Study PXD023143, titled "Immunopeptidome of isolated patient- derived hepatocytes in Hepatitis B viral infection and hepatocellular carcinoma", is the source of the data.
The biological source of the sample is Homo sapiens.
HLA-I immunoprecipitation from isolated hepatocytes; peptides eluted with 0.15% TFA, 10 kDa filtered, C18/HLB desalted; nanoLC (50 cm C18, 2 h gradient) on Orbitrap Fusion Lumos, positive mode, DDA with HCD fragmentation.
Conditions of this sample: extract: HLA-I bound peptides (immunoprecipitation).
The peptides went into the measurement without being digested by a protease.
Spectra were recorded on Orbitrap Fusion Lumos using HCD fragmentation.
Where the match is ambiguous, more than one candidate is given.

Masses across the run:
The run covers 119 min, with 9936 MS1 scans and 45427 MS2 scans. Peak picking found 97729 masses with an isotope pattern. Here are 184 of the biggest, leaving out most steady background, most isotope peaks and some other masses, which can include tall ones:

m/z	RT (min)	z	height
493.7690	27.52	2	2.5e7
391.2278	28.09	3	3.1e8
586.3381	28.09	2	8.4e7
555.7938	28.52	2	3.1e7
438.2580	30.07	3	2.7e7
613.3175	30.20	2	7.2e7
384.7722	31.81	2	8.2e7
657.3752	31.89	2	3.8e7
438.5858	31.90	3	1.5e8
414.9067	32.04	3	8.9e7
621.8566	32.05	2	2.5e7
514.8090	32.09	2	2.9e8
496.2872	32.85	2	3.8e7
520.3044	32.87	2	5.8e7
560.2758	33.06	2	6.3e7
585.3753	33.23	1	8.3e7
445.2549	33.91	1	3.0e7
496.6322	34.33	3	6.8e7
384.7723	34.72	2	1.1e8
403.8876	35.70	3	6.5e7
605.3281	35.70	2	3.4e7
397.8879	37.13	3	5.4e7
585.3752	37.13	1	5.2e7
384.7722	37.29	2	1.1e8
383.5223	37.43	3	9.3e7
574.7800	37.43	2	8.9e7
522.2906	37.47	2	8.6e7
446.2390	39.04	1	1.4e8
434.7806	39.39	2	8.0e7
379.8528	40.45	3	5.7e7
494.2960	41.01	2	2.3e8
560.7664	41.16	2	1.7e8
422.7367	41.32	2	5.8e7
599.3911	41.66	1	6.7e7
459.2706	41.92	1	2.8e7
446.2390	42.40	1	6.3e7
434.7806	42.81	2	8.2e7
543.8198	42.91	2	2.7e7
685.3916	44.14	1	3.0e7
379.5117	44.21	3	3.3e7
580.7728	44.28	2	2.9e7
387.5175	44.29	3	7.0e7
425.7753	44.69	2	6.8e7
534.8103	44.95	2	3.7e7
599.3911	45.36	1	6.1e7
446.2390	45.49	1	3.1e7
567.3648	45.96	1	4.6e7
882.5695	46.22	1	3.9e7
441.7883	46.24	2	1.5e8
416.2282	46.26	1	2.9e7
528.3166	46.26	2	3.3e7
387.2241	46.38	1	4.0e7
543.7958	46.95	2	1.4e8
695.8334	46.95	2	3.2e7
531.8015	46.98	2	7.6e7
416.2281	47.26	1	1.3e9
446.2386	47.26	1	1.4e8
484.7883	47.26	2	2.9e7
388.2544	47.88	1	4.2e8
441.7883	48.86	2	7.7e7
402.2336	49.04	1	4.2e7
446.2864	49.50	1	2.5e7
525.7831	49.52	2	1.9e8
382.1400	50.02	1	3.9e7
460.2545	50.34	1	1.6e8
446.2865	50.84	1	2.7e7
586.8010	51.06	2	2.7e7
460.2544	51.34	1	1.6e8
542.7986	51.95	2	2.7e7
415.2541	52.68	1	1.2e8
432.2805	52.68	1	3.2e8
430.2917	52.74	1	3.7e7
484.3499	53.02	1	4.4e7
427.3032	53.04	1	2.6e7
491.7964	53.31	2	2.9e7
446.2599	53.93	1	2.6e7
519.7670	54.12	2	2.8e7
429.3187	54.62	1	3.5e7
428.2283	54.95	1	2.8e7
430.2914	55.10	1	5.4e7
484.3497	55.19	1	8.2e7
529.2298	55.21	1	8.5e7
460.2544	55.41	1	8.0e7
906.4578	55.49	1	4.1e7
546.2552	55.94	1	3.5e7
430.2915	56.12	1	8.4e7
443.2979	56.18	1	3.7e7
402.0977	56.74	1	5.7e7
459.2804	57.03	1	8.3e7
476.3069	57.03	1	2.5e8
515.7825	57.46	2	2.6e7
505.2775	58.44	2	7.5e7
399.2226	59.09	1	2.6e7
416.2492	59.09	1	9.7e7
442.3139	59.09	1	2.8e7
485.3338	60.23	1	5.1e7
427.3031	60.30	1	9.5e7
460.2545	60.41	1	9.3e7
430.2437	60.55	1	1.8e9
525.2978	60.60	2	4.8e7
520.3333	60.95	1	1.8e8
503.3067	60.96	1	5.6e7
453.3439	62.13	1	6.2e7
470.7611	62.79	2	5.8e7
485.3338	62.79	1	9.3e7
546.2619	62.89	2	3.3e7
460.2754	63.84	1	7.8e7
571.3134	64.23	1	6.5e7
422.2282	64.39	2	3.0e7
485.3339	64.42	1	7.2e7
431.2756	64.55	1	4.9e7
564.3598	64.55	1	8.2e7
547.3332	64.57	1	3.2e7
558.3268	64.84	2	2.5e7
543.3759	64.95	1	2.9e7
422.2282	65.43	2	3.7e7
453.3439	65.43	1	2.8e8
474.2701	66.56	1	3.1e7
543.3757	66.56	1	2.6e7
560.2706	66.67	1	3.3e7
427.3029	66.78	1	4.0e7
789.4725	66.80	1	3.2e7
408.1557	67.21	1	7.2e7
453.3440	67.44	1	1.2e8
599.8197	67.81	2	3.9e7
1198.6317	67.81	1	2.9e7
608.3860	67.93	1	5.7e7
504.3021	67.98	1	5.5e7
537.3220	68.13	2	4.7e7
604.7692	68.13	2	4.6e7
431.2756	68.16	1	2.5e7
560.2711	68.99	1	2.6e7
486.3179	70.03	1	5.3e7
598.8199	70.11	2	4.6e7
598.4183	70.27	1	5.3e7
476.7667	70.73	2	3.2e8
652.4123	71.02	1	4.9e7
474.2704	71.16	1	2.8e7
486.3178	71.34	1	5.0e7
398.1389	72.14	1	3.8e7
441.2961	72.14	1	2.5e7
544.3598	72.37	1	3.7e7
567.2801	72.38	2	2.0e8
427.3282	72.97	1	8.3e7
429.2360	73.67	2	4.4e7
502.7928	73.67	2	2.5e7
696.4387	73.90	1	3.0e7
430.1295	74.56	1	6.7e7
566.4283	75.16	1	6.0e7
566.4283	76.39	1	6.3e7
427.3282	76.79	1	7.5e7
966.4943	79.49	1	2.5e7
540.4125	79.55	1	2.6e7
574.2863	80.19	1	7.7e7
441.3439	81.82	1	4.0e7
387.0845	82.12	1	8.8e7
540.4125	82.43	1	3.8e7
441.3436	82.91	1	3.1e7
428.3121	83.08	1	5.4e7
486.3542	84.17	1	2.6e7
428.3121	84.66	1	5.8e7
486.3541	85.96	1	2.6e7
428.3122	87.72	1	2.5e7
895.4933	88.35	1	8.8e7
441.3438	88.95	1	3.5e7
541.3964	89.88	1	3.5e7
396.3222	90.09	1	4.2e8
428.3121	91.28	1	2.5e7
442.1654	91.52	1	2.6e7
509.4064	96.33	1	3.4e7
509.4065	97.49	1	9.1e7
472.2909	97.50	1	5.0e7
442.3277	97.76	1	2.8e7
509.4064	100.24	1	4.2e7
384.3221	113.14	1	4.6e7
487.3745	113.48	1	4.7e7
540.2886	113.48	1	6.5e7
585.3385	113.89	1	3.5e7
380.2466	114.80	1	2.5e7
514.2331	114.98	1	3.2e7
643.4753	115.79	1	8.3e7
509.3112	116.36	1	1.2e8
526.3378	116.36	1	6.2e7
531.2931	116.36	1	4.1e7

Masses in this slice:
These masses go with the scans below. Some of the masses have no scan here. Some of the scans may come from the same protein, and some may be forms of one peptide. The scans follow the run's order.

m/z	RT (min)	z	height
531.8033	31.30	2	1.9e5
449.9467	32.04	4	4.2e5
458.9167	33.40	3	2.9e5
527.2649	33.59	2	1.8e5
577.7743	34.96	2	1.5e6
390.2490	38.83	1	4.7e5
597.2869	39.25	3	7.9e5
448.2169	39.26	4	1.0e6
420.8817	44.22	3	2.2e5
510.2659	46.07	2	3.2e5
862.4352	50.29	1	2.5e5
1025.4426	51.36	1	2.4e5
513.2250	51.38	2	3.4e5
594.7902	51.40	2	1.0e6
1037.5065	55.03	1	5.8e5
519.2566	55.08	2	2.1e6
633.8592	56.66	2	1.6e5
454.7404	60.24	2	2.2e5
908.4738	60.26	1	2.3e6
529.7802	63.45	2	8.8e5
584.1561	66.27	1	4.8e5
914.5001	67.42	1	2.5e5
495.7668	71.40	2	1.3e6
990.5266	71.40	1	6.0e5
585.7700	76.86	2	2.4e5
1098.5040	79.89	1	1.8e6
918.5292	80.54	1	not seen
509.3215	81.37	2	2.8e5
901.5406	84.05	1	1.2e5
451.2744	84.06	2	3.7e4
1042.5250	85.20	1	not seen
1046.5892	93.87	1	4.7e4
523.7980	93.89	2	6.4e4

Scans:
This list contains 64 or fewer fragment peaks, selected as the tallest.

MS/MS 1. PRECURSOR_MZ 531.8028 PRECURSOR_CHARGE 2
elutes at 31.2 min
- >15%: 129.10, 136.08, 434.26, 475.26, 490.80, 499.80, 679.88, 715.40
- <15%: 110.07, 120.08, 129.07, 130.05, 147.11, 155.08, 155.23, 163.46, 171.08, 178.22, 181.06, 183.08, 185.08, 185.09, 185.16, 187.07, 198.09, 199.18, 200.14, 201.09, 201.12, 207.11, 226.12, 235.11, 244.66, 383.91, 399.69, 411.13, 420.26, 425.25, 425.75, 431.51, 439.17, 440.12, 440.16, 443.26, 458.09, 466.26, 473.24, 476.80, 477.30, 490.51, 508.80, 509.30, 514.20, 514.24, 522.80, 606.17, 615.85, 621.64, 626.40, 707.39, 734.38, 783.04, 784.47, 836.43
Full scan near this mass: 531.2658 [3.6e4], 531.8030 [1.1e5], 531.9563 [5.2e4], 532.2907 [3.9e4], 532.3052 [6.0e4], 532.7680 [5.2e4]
Marked peaks: nothing assigned
Best candidate: unidentified

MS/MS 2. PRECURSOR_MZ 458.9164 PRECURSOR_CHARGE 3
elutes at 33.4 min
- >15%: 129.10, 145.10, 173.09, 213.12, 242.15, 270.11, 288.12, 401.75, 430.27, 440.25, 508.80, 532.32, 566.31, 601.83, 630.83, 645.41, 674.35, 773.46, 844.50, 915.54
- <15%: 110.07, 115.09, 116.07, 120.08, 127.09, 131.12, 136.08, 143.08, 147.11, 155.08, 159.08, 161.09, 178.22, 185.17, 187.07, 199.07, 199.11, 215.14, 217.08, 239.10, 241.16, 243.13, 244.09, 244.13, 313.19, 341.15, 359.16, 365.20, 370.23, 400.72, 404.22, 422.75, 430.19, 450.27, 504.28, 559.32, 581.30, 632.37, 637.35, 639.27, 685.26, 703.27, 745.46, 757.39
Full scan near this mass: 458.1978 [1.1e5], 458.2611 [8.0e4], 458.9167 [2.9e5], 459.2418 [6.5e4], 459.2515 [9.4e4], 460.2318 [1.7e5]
Marked peaks:
147.11,y1 +K
532.32,y4 +TQR
645.41,y5 +I
773.46,y6 +Q
844.50,y7 +A
422.75,y7 2+
915.54,y8 +A
508.80,y9 2+ +T
566.31,y10 2+ +D
601.83,y11 2+ +A
637.35,y12 2+ +A
173.09,b2 +TA
244.13,b3 +A
359.16,b4 +D
129.10,y1-H2O
155.08,b2-H2O
341.15,b4-H2O
145.10,a2
115.09,int(AA-CO)
143.08,int(AA)
159.08,int(AD-CO)
187.07,int(AD)
199.07,int(DT-H2O)
215.14,int(IT)
217.08,int(DT)
242.15,int(QI)
270.11,int(ADT-H2O)
288.12,int(ADT)
313.19,int(AQI)
Best candidate: TAADTAAQITQRK (0.99)
From: HLA class I histocompatibility antigen, B alpha chain (HLA-B, P01889) (or a close relative)

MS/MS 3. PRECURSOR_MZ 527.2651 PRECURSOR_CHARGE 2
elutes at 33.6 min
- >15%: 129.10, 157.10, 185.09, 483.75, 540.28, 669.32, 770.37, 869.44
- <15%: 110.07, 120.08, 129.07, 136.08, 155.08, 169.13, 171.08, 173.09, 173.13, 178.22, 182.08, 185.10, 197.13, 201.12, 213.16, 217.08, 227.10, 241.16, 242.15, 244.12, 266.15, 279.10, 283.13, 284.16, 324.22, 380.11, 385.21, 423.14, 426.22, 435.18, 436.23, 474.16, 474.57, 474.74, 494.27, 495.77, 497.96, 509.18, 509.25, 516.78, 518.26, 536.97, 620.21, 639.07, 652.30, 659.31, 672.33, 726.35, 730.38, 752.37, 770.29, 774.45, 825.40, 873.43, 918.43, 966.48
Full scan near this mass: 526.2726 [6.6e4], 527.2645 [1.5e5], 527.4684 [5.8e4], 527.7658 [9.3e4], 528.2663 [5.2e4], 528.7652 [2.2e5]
Marked peaks:
182.08,y1 +Y
283.13,y2 +T
540.28,y4 +TR
669.32,y5 +E
770.37,y6 +T
869.44,y7 +V
966.48,y8 +P
483.75,y8 2+
185.09,b2 +SP
284.16,b3 +V
385.21,b4 +T
426.22,y7-H2O 2+
474.74,y8-H2O 2+
266.15,b3-H2O
157.10,a2
518.26,parent-H2O 2+
169.13,int(PV-CO)
173.13,int(VT-CO)
197.13,int(PV)
201.12,int(VT)
136.08,imm Y
Best candidate: SPVTETRTY (0.99)
From: Protein associated with UVRAG as autophagy enhancer (RUBCNL, Q9H714)

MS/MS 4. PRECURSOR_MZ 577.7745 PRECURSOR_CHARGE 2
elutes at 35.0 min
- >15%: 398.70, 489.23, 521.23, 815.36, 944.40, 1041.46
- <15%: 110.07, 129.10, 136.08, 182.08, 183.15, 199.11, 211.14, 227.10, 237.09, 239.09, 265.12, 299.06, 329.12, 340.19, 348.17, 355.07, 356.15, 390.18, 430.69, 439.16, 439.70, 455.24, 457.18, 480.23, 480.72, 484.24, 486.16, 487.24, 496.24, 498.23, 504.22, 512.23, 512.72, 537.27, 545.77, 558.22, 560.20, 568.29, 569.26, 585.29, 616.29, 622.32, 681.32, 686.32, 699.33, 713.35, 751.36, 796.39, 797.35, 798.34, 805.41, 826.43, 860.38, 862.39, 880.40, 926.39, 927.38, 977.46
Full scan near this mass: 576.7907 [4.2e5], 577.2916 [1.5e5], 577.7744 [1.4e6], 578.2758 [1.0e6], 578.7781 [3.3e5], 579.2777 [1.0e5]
Marked peaks:
182.08,y1 +Y
329.12,y2 +M[Oxidation]
457.18,y3 +Q
558.22,y4 +T
686.32,y5 +K
815.36,y6 +E
944.40,y7 +E
1041.46,y8 +P
521.23,y8 2+
211.14,b2 +LP
340.19,b3 +E
826.43,b7
487.24,b8 2+ +M[Oxidation]
265.12,y2-CH4SO
439.16,y3-H2O
622.32,y5-CH4SO
751.36,y6-CH4SO
797.35,y6-H2O
798.34,y6-NH3
880.40,y7-CH4SO
926.39,y7-H2O
927.38,y7-NH3
977.46,y8-CH4SO
489.23,y8-CH4SO 2+
512.23,y8-H2O 2+
512.72,y8-NH3 2+
183.15,a2
545.77,parent-CH4SO 2+
569.26,parent-NH3 2+
199.11,int(PE-CO)
227.10,int(PE)
356.15,int(PEE)
484.24,int(PEEK)
585.29,int(PEEKT)
713.35,int(PEEKTQ)
136.08,imm Y
Best candidate: LPEEKTQM[Oxidation]Y (0.99)
From: Aldehyde oxidase (AOX1, Q06278)

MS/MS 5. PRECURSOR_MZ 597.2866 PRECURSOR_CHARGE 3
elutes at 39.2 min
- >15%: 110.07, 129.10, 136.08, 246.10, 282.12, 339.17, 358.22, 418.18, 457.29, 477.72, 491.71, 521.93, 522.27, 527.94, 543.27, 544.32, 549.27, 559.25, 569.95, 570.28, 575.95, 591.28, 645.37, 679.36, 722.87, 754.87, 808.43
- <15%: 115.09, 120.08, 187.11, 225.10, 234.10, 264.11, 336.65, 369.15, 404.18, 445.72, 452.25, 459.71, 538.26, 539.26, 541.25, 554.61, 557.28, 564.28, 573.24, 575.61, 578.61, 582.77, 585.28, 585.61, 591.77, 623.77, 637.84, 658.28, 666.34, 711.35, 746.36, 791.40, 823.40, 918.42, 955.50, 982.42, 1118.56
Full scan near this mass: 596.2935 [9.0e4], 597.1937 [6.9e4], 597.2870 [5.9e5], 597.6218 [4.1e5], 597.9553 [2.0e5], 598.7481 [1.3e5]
Marked peaks:
115.09,y1 +P-[Amidated]
358.22,y3 +SR
457.29,y4 +V
544.32,y5 +S
645.37,y6 +T
808.43,y7 +Y
955.50,y8 +F
1118.56,y9 +Y
637.84,y10 2+ +R
711.35,y11 2+ +M[Oxidation]
754.87,y12 2+ +S
823.40,y13 2+ +H
549.27,y13 3+
282.12,b3 +GSH
369.15,b4 +S
336.65,b6 2+ +M[Oxidation]R
418.18,b7 2+ +Y
982.42,b8 +F
491.71,b8 2+
573.24,b9 2+ +Y
623.77,b10 2+ +T
791.40,y7-NH3
679.36,y11-CH4SO 2+
722.87,y12-CH4SO 2+
264.11,b3-H2O
918.42,b8-CH4SO
658.28,b11-H2O 2+
575.95,parent-CH4SO 3+
591.28,parent-H2O 3+
187.11,int(SV)
225.10,int(SH)
110.07,imm H
120.08,imm F
136.08,imm Y
Best candidate: GSHSM[Oxidation]RYFYTSVSRP-[Amidated] (0.99)
From: HLA class I histocompatibility antigen, B alpha chain (HLA-B, P01889)

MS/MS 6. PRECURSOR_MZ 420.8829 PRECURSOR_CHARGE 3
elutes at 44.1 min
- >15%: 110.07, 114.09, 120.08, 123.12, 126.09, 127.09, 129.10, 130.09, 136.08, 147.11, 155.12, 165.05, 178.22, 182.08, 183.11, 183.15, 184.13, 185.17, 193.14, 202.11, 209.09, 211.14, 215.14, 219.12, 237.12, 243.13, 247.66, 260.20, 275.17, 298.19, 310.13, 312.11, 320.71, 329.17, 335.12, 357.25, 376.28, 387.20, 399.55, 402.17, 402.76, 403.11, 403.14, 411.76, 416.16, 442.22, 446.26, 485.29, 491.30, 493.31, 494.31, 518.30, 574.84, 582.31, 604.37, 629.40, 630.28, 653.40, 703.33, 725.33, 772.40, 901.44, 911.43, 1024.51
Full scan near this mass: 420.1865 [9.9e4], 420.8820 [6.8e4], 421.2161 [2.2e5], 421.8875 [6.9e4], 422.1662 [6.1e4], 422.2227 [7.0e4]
Marked peaks:
147.11,y1 +K
260.20,y2 +L
357.25,y3 +P
494.31,y4 +H
247.66,y4 2+
772.40,y6 +YD
901.44,y7 +E
129.10,y1-H2O
130.09,y1-NH3
442.22,y7-H2O 2+
183.11,b2-CH4SO
703.33,b6-CH4SO
219.12,a2
399.55,parent-CH4SO 3+
416.16,int(YDH)
110.07,imm H
136.08,imm Y
Best candidate: M[Oxidation]VLEYDHPLK (0.99)
From: Nck-associated protein 1-like (NCKAP1L, P55160)

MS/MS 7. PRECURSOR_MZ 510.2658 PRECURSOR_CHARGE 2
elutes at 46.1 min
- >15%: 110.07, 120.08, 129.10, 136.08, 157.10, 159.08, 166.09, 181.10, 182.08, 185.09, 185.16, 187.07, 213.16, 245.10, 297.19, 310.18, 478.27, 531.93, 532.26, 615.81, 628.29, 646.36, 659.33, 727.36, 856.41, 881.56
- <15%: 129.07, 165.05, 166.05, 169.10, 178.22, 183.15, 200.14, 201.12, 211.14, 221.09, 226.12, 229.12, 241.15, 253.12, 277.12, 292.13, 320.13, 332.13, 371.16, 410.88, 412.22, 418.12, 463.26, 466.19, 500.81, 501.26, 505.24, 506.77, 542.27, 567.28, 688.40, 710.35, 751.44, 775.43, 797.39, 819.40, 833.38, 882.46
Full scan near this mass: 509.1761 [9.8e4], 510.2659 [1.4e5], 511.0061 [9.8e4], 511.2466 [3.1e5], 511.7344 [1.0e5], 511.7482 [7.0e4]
Marked peaks:
182.08,y1 +Y
310.18,y2 +K
478.27,y4 +PA
688.40,y6 +PI
775.43,y7 +S
245.10,b2 +M[Oxidation]P
332.13,b3 +S
542.27,b5 +PI
710.35,b7 +PA
181.10,b2-CH4SO
646.36,b7-CH4SO
501.26,parent-H2O 2+
297.19,int(PAK)
136.08,imm Y
Best candidate: M[Oxidation]PSPIPAKY (0.99)
From: EF-hand domain-containing family member C2 (EFHC2, Q5JST6)

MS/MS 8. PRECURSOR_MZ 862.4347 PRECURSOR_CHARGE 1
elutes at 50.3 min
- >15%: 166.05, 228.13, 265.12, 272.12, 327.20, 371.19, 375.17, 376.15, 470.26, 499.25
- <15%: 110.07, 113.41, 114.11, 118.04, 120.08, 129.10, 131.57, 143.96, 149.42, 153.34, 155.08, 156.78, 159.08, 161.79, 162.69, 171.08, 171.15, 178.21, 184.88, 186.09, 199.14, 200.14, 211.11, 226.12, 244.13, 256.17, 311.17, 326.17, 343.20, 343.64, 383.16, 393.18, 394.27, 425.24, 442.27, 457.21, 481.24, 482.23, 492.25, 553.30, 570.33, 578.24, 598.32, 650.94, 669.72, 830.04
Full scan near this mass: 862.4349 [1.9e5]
Marked peaks:
166.05,y1 +M[Oxidation]
265.12,y2 +V
393.18,y3 +Q
492.25,y4 +V
272.12,b3 +DGV
371.19,b4 +V
470.26,b5 +V
598.32,b6 +Q
375.17,y3-H2O
244.13,a3
343.20,a4
442.27,a5
570.33,a6
171.15,int(VV-CO)
199.14,int(VV)
200.14,int(VQ-CO)
228.13,int(VQ)
256.17,int(GVV)
327.20,int(VVQ)
Best candidate: DGVVVQVM[Oxidation] (0.95)
From: Ras GTPase-activating protein-binding protein 2 (G3BP2, Q9UN86) (or a close relative)

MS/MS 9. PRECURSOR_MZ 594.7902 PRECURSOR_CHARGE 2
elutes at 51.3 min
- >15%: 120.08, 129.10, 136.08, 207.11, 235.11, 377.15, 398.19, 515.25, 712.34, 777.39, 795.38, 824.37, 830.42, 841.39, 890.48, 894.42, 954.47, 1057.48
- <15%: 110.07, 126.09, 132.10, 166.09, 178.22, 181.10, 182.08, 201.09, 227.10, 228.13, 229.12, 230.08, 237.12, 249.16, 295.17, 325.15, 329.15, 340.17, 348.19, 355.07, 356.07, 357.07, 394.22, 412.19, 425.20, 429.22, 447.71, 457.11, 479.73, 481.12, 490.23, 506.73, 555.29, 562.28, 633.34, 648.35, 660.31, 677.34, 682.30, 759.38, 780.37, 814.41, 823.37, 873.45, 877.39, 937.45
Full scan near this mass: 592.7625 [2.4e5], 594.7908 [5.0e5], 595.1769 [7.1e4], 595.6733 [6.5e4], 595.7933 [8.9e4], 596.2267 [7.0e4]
Marked peaks:
132.10,y1 +I
295.17,y2 +Y
712.34,y5 +RM[Oxidation]N
841.39,y6 +E
954.47,y7 +I
235.11,b2 +AY
348.19,b3 +I
633.34,b5 +ER
780.37,b6 +M[Oxidation]
894.42,b7 +N
447.71,b7 2+
1057.48,b8 +Y
648.35,y5-CH4SO
777.39,y6-CH4SO
823.37,y6-H2O
824.37,y6-NH3
412.19,y6-H2O 2+
890.48,y7-CH4SO
937.45,y7-NH3
830.42,b7-CH4SO
877.39,b7-NH3
207.11,a2
136.08,imm Y
Best candidate: AYIERM[Oxidation]NYI (0.99)
From: Tyrosine-protein kinase Yes (YES1, P07947) (or a close relative)

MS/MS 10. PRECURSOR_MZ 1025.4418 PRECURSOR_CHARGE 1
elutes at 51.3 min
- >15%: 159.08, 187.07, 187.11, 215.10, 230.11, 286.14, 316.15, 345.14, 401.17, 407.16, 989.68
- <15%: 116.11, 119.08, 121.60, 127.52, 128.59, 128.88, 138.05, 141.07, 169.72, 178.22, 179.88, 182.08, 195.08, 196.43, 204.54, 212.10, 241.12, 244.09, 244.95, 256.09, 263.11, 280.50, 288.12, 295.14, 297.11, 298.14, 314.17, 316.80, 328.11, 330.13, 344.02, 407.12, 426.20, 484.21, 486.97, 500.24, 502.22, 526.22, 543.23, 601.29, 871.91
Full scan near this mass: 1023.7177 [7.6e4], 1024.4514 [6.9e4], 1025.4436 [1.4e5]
Marked peaks:
182.08,y1 +Y
297.11,y2 +D
526.22,y4 +TQ
187.07,b2 +DA
286.14,b3 +V
401.17,b4 +D
500.24,b5 +V
601.29,b6 +T
407.16,y3-H2O
159.08,a2
298.14,int(DVT-H2O)
314.17,int(VDV)
316.15,int(DVT)
345.14,int(TQD)
Best candidate: DAVDVTQDY (0.99)
From: Peroxisomal targeting signal 1 receptor (PEX5, P50542)

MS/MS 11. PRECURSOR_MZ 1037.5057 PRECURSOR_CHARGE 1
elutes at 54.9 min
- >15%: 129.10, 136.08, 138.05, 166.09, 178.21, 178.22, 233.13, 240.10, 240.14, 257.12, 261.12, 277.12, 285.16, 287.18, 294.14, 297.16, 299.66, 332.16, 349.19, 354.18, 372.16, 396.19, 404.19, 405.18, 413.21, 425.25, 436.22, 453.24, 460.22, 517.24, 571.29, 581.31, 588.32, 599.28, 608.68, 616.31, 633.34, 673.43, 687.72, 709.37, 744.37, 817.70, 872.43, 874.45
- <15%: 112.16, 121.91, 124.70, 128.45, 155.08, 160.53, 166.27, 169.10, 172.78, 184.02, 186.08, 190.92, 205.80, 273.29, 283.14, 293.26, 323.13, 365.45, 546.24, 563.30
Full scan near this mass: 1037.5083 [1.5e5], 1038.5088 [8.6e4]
Marked peaks:
166.09,y1 +F
294.14,y2 +Q
874.45,y8
261.12,b2 +YP
332.16,b3 +A
460.22,b4 +Q
517.24,b5 +G
616.31,b6 +V
744.37,b7 +Q
872.43,b8 +Q
404.19,y3-H2O
599.28,b6-NH3
233.13,a2
588.32,a6
257.12,int(AQG)
285.16,int(QGV)
297.16,int(PAQ)
354.18,int(PAQG)
413.21,int(QGVQ)
453.24,int(PAQGV)
581.31,int(PAQGVQ)
136.08,imm Y
Best candidate: YPAQGVQQF (0.99)
From: Eukaryotic translation initiation factor 4 gamma 1 (EIF4G1, Q04637)

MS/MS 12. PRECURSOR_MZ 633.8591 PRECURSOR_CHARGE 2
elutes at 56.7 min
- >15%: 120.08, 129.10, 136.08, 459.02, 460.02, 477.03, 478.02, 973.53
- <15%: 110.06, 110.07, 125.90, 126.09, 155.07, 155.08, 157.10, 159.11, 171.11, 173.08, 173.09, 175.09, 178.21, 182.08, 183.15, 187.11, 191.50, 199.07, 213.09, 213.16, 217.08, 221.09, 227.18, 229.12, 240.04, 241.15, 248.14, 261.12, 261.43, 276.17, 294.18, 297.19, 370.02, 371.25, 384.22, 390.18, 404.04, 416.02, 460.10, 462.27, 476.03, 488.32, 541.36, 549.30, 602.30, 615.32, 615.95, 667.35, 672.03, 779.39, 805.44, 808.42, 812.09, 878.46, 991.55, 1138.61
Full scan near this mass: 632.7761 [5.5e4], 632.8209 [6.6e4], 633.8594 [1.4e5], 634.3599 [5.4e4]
Marked peaks:
294.18,y2 +KF
462.27,y4 +PA
549.30,y5 +S
779.39,y7 +TE
878.46,y8 +V
991.55,y9 +L
1138.61,y10 +F
276.17,b2 +KF
488.32,b4 +LV
805.44,b7 +TES
973.53,b9 +PA
371.25,b3-H2O
297.19,int(PAK)
384.22,int(SPAK)
120.08,imm F
Best candidate: KFLVTESPAKF (0.99)
From: Ras association domain-containing protein 3 (RASSF3, Q86WH2)

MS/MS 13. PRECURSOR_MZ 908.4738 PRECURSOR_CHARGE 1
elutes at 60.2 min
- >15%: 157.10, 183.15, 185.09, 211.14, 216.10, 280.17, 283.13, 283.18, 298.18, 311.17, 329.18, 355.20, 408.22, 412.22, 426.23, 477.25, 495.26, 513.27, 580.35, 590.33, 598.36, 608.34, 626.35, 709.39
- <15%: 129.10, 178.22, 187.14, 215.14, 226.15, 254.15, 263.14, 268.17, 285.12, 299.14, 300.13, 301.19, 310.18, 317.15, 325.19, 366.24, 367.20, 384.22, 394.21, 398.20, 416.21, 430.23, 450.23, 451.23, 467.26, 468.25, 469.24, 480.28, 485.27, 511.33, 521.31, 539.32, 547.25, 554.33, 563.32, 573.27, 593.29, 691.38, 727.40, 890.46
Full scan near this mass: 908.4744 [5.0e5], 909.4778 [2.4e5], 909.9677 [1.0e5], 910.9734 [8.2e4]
Marked peaks:
283.13,y2 +TY
185.09,b2 +SP
298.18,b3 +I
355.20,b4 +G
412.22,b5 +G
513.27,b6 +T
626.35,b7 +I
727.40,b8 +T
593.29,y6-H2O
394.21,b5-H2O
495.26,b6-H2O
608.34,b7-H2O
709.39,b8-H2O
157.10,a2
384.22,a5
485.27,a6
598.36,a7
890.46,parent-H2O
183.15,int(PI-CO)
187.14,int(TI-CO)
211.14,int(PI)
215.14,int(TI)
216.10,int(GGT)
268.17,int(PIG)
325.19,int(PIGG)
329.18,int(IGGT)
426.23,int(PIGGT)
539.32,int(PIGGTI)
Best candidate: SPIGGTITY (0.99)
From: Adhesion G protein-coupled receptor F5 (ADGRF5, Q8IZF2)

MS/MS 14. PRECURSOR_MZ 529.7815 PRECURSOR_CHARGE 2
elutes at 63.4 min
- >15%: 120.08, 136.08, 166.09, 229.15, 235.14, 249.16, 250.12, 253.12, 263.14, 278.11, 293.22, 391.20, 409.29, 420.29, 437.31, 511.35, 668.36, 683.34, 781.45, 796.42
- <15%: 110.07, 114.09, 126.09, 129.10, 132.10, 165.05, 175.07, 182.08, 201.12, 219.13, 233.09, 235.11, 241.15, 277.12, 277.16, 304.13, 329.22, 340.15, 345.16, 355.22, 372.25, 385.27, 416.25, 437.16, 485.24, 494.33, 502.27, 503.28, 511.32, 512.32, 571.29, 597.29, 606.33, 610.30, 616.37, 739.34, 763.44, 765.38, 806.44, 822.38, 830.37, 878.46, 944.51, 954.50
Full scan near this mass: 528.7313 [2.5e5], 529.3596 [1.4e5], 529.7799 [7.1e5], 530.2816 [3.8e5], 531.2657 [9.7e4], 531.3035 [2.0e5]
Marked peaks:
166.09,y1 +F
253.12,y2 +S
340.15,y3 +S
668.36,y6 +KSL
781.45,y7 +I
944.51,y8 +Y
278.11,b2 +NY
391.20,b3 +I
606.33,b5 +KS
806.44,b7 +LS
235.11,y2-H2O
763.44,y7-H2O
502.27,b4-NH3
250.12,a2
175.07,int(SS)
201.12,int(SL)
249.16,int(YI-CO)
277.16,int(YI)
329.22,int(IKS)
416.25,int(KSLS)
120.08,imm F
136.08,imm Y
Best candidate: NYIKSLSSF (0.99)
From: Serine/threonine-protein kinase SMG1 (SMG1, Q96Q15)

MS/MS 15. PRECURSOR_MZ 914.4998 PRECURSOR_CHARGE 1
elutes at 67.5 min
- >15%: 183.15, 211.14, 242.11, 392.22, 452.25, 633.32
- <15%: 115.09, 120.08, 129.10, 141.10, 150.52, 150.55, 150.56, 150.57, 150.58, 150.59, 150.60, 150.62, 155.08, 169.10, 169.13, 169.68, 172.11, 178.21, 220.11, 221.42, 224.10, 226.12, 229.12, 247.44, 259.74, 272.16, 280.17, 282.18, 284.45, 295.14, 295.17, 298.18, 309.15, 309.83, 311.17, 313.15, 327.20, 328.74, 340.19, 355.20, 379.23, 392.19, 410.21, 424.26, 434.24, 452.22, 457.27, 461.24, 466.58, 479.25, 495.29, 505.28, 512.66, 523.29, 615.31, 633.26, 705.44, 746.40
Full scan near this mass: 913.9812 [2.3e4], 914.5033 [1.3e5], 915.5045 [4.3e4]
Marked peaks:
295.17,y2 +LY
392.22,y3 +P
479.25,y4 +S
633.32,y6 +PG
746.40,y7 +I
169.10,b2 +AP
282.18,b3 +I
379.23,b4 +P
523.29,b6 +GS
461.24,y4-H2O
615.31,y6-H2O
505.28,b6-H2O
141.10,a2
495.29,a6
155.08,int(PG)
183.15,int(PI-CO)
211.14,int(PI)
224.10,int(PGS-H2O)
242.11,int(PGS)
280.17,int(SPL-H2O)
298.18,int(SPL)
355.20,int(IPGS)
452.25,int(PIPGS)
Best candidate: APIPGSPLY (0.99)
From: 116 kDa U5 small nuclear ribonucleoprotein component (EFTUD2, Q15029)

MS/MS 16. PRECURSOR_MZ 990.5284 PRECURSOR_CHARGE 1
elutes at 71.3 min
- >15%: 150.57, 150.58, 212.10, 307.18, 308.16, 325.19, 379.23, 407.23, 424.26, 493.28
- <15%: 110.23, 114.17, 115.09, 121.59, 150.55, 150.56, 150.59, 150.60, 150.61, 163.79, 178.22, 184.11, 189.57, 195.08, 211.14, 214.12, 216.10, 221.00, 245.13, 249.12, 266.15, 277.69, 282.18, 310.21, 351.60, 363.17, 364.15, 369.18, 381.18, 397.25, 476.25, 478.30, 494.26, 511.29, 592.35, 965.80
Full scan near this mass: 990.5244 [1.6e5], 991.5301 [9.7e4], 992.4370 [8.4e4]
Marked peaks:
381.18,y3 +NTF
212.10,b2 +NP
325.19,b3 +I
424.26,b4 +V
511.29,b5 +S
249.12,y2-H2O
363.17,y3-H2O
407.23,b4-NH3
493.28,b5-H2O
494.26,b5-NH3
592.35,b6-H2O
184.11,a2
211.14,int(PI)
214.12,int(VN)
216.10,int(NT)
310.21,int(PIV)
397.25,int(PIVS)
Best candidate: NPIVSVNTF (0.99)
From: WD repeat and FYVE domain-containing protein 3 (WDFY3, Q8IZQ1)

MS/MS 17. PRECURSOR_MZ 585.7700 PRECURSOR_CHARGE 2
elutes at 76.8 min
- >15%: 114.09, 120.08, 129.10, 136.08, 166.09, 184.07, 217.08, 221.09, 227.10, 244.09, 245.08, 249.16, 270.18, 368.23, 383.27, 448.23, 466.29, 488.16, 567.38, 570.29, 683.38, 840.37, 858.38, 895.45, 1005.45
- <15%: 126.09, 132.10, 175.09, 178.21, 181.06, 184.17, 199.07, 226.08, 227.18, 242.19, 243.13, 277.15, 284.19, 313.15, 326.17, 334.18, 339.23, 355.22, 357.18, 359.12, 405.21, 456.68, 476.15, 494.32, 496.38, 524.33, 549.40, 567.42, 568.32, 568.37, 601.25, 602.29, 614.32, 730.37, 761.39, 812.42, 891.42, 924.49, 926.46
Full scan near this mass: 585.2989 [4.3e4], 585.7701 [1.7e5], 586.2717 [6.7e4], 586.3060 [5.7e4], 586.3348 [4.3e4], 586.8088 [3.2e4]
Marked peaks:
166.09,y1 +F
313.15,y2 +F
570.29,y4 +KE
683.38,y5 +L
812.42,y6 +E
926.46,y7 +N
245.08,b2 +DE
359.12,b3 +N
488.16,b4 +E
601.25,b5 +L
858.38,b7 +KE
1005.45,b8 +F
840.37,b7-H2O
217.08,a2
226.08,int(EN-H2O)
242.19,int(LK)
243.13,int(EL)
244.09,int(EN)
357.18,int(NEL)
405.21,int(KEF)
120.08,imm F
Best candidate: DENELKEFF (0.99)
From: Ras GTPase-activating protein-binding protein 2 (G3BP2, Q9UN86)

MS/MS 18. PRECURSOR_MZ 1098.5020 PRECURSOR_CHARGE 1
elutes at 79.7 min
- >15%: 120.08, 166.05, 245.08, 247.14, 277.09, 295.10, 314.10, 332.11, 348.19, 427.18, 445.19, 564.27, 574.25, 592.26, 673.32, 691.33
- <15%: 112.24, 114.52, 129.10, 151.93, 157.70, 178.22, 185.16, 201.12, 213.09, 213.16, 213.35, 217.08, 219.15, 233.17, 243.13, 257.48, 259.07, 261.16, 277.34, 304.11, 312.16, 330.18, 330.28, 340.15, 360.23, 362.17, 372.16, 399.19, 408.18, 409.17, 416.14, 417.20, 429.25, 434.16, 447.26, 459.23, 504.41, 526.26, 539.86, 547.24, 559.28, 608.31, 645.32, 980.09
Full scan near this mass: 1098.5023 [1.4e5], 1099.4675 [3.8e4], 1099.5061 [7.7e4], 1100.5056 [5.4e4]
Marked peaks:
166.05,y1 +M[Oxidation]
295.10,y2 +E
408.18,y3 +I
245.08,b2 +DE
332.11,b3 +S
445.19,b4 +L
592.26,b5 +F
691.33,b6 +V
277.09,y2-H2O
427.18,b4-H2O
574.25,b5-H2O
673.32,b6-H2O
217.08,a2
304.11,a3
417.20,a4
564.27,a5
185.16,int(VI-CO)
201.12,int(SL)
213.16,int(VI)
219.15,int(FV-CO)
233.17,int(LF-CO)
243.13,int(IE)
247.14,int(FV)
261.16,int(LF)
330.18,int(SLF-H2O)
348.19,int(SLF)
360.23,int(LFV)
447.26,int(SLFV)
120.08,imm F
Best candidate: DESLFVIEM[Oxidation] (0.99)
From: Aldehyde oxidase (AOX1, Q06278)

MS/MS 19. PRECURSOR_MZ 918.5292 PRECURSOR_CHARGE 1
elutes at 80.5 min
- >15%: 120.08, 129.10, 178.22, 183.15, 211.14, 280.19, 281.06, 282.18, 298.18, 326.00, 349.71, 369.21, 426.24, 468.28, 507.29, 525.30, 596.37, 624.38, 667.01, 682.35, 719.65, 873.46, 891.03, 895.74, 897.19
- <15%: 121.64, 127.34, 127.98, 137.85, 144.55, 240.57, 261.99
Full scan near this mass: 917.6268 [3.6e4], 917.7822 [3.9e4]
Marked peaks:
298.18,b3 +SPL
369.21,b4 +A
468.28,b5 +V
525.30,b6 +G
624.38,b7 +V
507.29,b6-H2O
596.37,a7
282.18,int(PLA)
Best candidate: SPLAVGVLY (0.99)
From: Monocarboxylate transporter 9 (SLC16A9, Q7RTY1)

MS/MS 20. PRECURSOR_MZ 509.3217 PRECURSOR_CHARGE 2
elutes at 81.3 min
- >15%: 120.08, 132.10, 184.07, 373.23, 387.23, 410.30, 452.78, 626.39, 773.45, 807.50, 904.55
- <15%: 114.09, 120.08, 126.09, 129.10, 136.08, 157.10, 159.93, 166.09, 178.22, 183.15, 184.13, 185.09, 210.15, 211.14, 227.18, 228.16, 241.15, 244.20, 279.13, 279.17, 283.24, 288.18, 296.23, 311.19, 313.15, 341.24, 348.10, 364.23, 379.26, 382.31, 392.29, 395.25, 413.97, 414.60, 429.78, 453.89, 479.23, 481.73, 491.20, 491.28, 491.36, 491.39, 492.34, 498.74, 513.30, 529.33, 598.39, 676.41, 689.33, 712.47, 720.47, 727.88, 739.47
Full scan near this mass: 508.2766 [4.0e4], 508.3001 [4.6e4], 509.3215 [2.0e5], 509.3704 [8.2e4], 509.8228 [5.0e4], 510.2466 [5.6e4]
Marked peaks:
132.10,y1 +L
279.17,y2 +F
720.47,y6
807.50,y7 +S
904.55,y8 +P
452.78,y8 2+
211.14,b2 +IP
513.30,b5 +SSK
626.39,b6 +L
739.47,b7 +L
114.09,y1-H2O
183.15,a2
598.39,a6
157.10,int(PS-CO)
185.09,int(PS)
227.18,int(LL)
120.08,imm F
Best candidate: IPSSKLLFL (0.99)
From: Serine/threonine-protein kinase SMG1 (SMG1, Q96Q15)

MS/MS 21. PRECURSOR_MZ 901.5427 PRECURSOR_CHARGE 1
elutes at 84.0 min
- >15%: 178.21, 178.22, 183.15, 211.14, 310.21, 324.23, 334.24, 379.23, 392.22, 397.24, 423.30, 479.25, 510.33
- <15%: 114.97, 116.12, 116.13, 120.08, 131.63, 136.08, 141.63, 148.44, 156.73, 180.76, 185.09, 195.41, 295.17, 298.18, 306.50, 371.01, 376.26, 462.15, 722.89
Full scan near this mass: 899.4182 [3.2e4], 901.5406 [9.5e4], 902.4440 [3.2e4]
Marked peaks:
295.17,y2 +LY
392.22,y3 +P
479.25,y4 +S
211.14,b2 +LP
324.23,b3 +I
423.30,b4 +V
510.33,b5 +S
183.15,a2
185.09,int(SP)
298.18,int(SPL)
310.21,int(PIV)
397.24,int(PIVS)
136.08,imm Y
Best candidate: LPIVSPLY (0.90)
From: Forkhead box protein N2 (FOXN2, P32314)

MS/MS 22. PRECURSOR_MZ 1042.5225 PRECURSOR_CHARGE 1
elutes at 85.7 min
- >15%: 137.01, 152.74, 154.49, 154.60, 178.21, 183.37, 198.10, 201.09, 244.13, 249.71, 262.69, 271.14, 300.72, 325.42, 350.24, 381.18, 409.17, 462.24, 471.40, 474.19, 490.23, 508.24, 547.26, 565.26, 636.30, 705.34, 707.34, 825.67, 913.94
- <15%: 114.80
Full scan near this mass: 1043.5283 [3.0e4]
Marked peaks:
409.17,b4
508.24,b5 +V
565.26,b6 +G
636.30,b7 +A
707.34,b8 +A
490.23,b5-H2O
547.26,b6-H2O
381.18,a4
201.09,int(AE)
271.14,int(GAAA)
Best candidate: [Gln->pyro-Glu]-QPAEVGAAAVF (0.99)
From: L-fucose dehydrogenase (HSD17B14, Q9BPX1)

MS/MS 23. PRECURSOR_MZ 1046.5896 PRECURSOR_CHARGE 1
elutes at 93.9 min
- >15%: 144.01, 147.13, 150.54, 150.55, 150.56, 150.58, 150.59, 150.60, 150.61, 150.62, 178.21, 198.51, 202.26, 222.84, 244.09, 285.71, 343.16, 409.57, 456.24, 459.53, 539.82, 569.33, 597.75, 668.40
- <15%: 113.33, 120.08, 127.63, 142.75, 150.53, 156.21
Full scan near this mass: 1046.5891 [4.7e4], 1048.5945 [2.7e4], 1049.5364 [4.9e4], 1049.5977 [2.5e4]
Marked peaks:
244.09,b2 +NE
343.16,b3 +V
456.24,b4 +L
569.33,b5 +L
668.40,b6 +V
120.08,imm F
Best candidate: NEVLLVVGGF (0.98)
From: Kelch-like protein 12 (KLHL12, Q53G59)

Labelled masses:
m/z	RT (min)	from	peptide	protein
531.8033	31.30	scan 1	no label	-
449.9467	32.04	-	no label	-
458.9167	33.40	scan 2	TAADTAAQITQRK	HLA-B (or a close relative)
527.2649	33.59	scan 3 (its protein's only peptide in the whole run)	SPVTETRTY	RUBCNL (rests on one peptide)
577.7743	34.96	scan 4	LPEEKTQM[Oxidation]Y	AOX1
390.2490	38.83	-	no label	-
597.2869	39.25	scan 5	GSHSM[Oxidation]RYFYTSVSRP-[Amidated]	HLA-B
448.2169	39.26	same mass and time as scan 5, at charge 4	GSHSM[Oxidation]RYFYTSVSRP-[Amidated]	HLA-B
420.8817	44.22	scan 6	M[Oxidation]VLEYDHPLK	NCKAP1L
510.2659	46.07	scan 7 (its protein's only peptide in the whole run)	M[Oxidation]PSPIPAKY	EFHC2 (rests on one peptide)
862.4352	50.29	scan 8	DGVVVQVM[Oxidation]	G3BP2 (or a close relative)
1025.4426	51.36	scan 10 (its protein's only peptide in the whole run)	DAVDVTQDY	PEX5 (rests on one peptide)
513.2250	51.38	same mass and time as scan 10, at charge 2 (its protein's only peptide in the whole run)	DAVDVTQDY	PEX5 (rests on one peptide)
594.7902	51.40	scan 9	AYIERM[Oxidation]NYI	YES1 (or a close relative)
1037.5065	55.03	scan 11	YPAQGVQQF	EIF4G1
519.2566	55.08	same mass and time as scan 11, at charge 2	YPAQGVQQF	EIF4G1
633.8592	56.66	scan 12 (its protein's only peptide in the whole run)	KFLVTESPAKF	RASSF3 (rests on one peptide)
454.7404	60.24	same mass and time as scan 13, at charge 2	SPIGGTITY	ADGRF5
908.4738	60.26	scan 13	SPIGGTITY	ADGRF5
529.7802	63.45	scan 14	NYIKSLSSF	SMG1
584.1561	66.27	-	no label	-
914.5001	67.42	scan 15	APIPGSPLY	EFTUD2
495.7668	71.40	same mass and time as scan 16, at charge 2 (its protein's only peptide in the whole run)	NPIVSVNTF	WDFY3 (rests on one peptide)
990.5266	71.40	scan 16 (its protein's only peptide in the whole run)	NPIVSVNTF	WDFY3 (rests on one peptide)
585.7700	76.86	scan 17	DENELKEFF	G3BP2
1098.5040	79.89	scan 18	DESLFVIEM[Oxidation]	AOX1
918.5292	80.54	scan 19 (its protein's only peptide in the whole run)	SPLAVGVLY	SLC16A9 (rests on one peptide)
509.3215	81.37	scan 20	IPSSKLLFL	SMG1
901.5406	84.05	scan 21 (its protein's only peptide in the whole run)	LPIVSPLY	FOXN2 (rests on one peptide)
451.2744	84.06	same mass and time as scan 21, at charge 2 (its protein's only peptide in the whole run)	LPIVSPLY	FOXN2 (rests on one peptide)
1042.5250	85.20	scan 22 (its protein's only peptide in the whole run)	[Gln->pyro-Glu]-QPAEVGAAAVF	HSD17B14 (rests on one peptide)
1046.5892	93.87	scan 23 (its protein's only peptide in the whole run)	NEVLLVVGGF	KLHL12 (rests on one peptide)
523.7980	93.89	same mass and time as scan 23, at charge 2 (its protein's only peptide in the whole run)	NEVLLVVGGF	KLHL12 (rests on one peptide)

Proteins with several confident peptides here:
- Scans 2 and 5: 2 peptides of HLA class I histocompatibility antigen, B alpha chain (HLA-B, P01889). These scans cover residues 25-39 and 158-170 of its 362 residues. 1 of the peptides could also come from a close relative.
- Scans 4 and 18: 2 peptides of Aldehyde oxidase (AOX1, Q06278). These scans cover residues 326-334 and 881-889 of its 1338 residues.
- Scans 8 and 17: 2 peptides of Ras GTPase-activating protein-binding protein 2 (G3BP2, Q9UN86). These scans cover residues 88-95 and 343-351 of its 482 residues. 1 of the peptides could also come from a close relative.
- Scans 14 and 20: 2 peptides of Serine/threonine-protein kinase SMG1 (SMG1, Q96Q15). These scans cover residues 525-533 and 1229-1237 of its 3661 residues.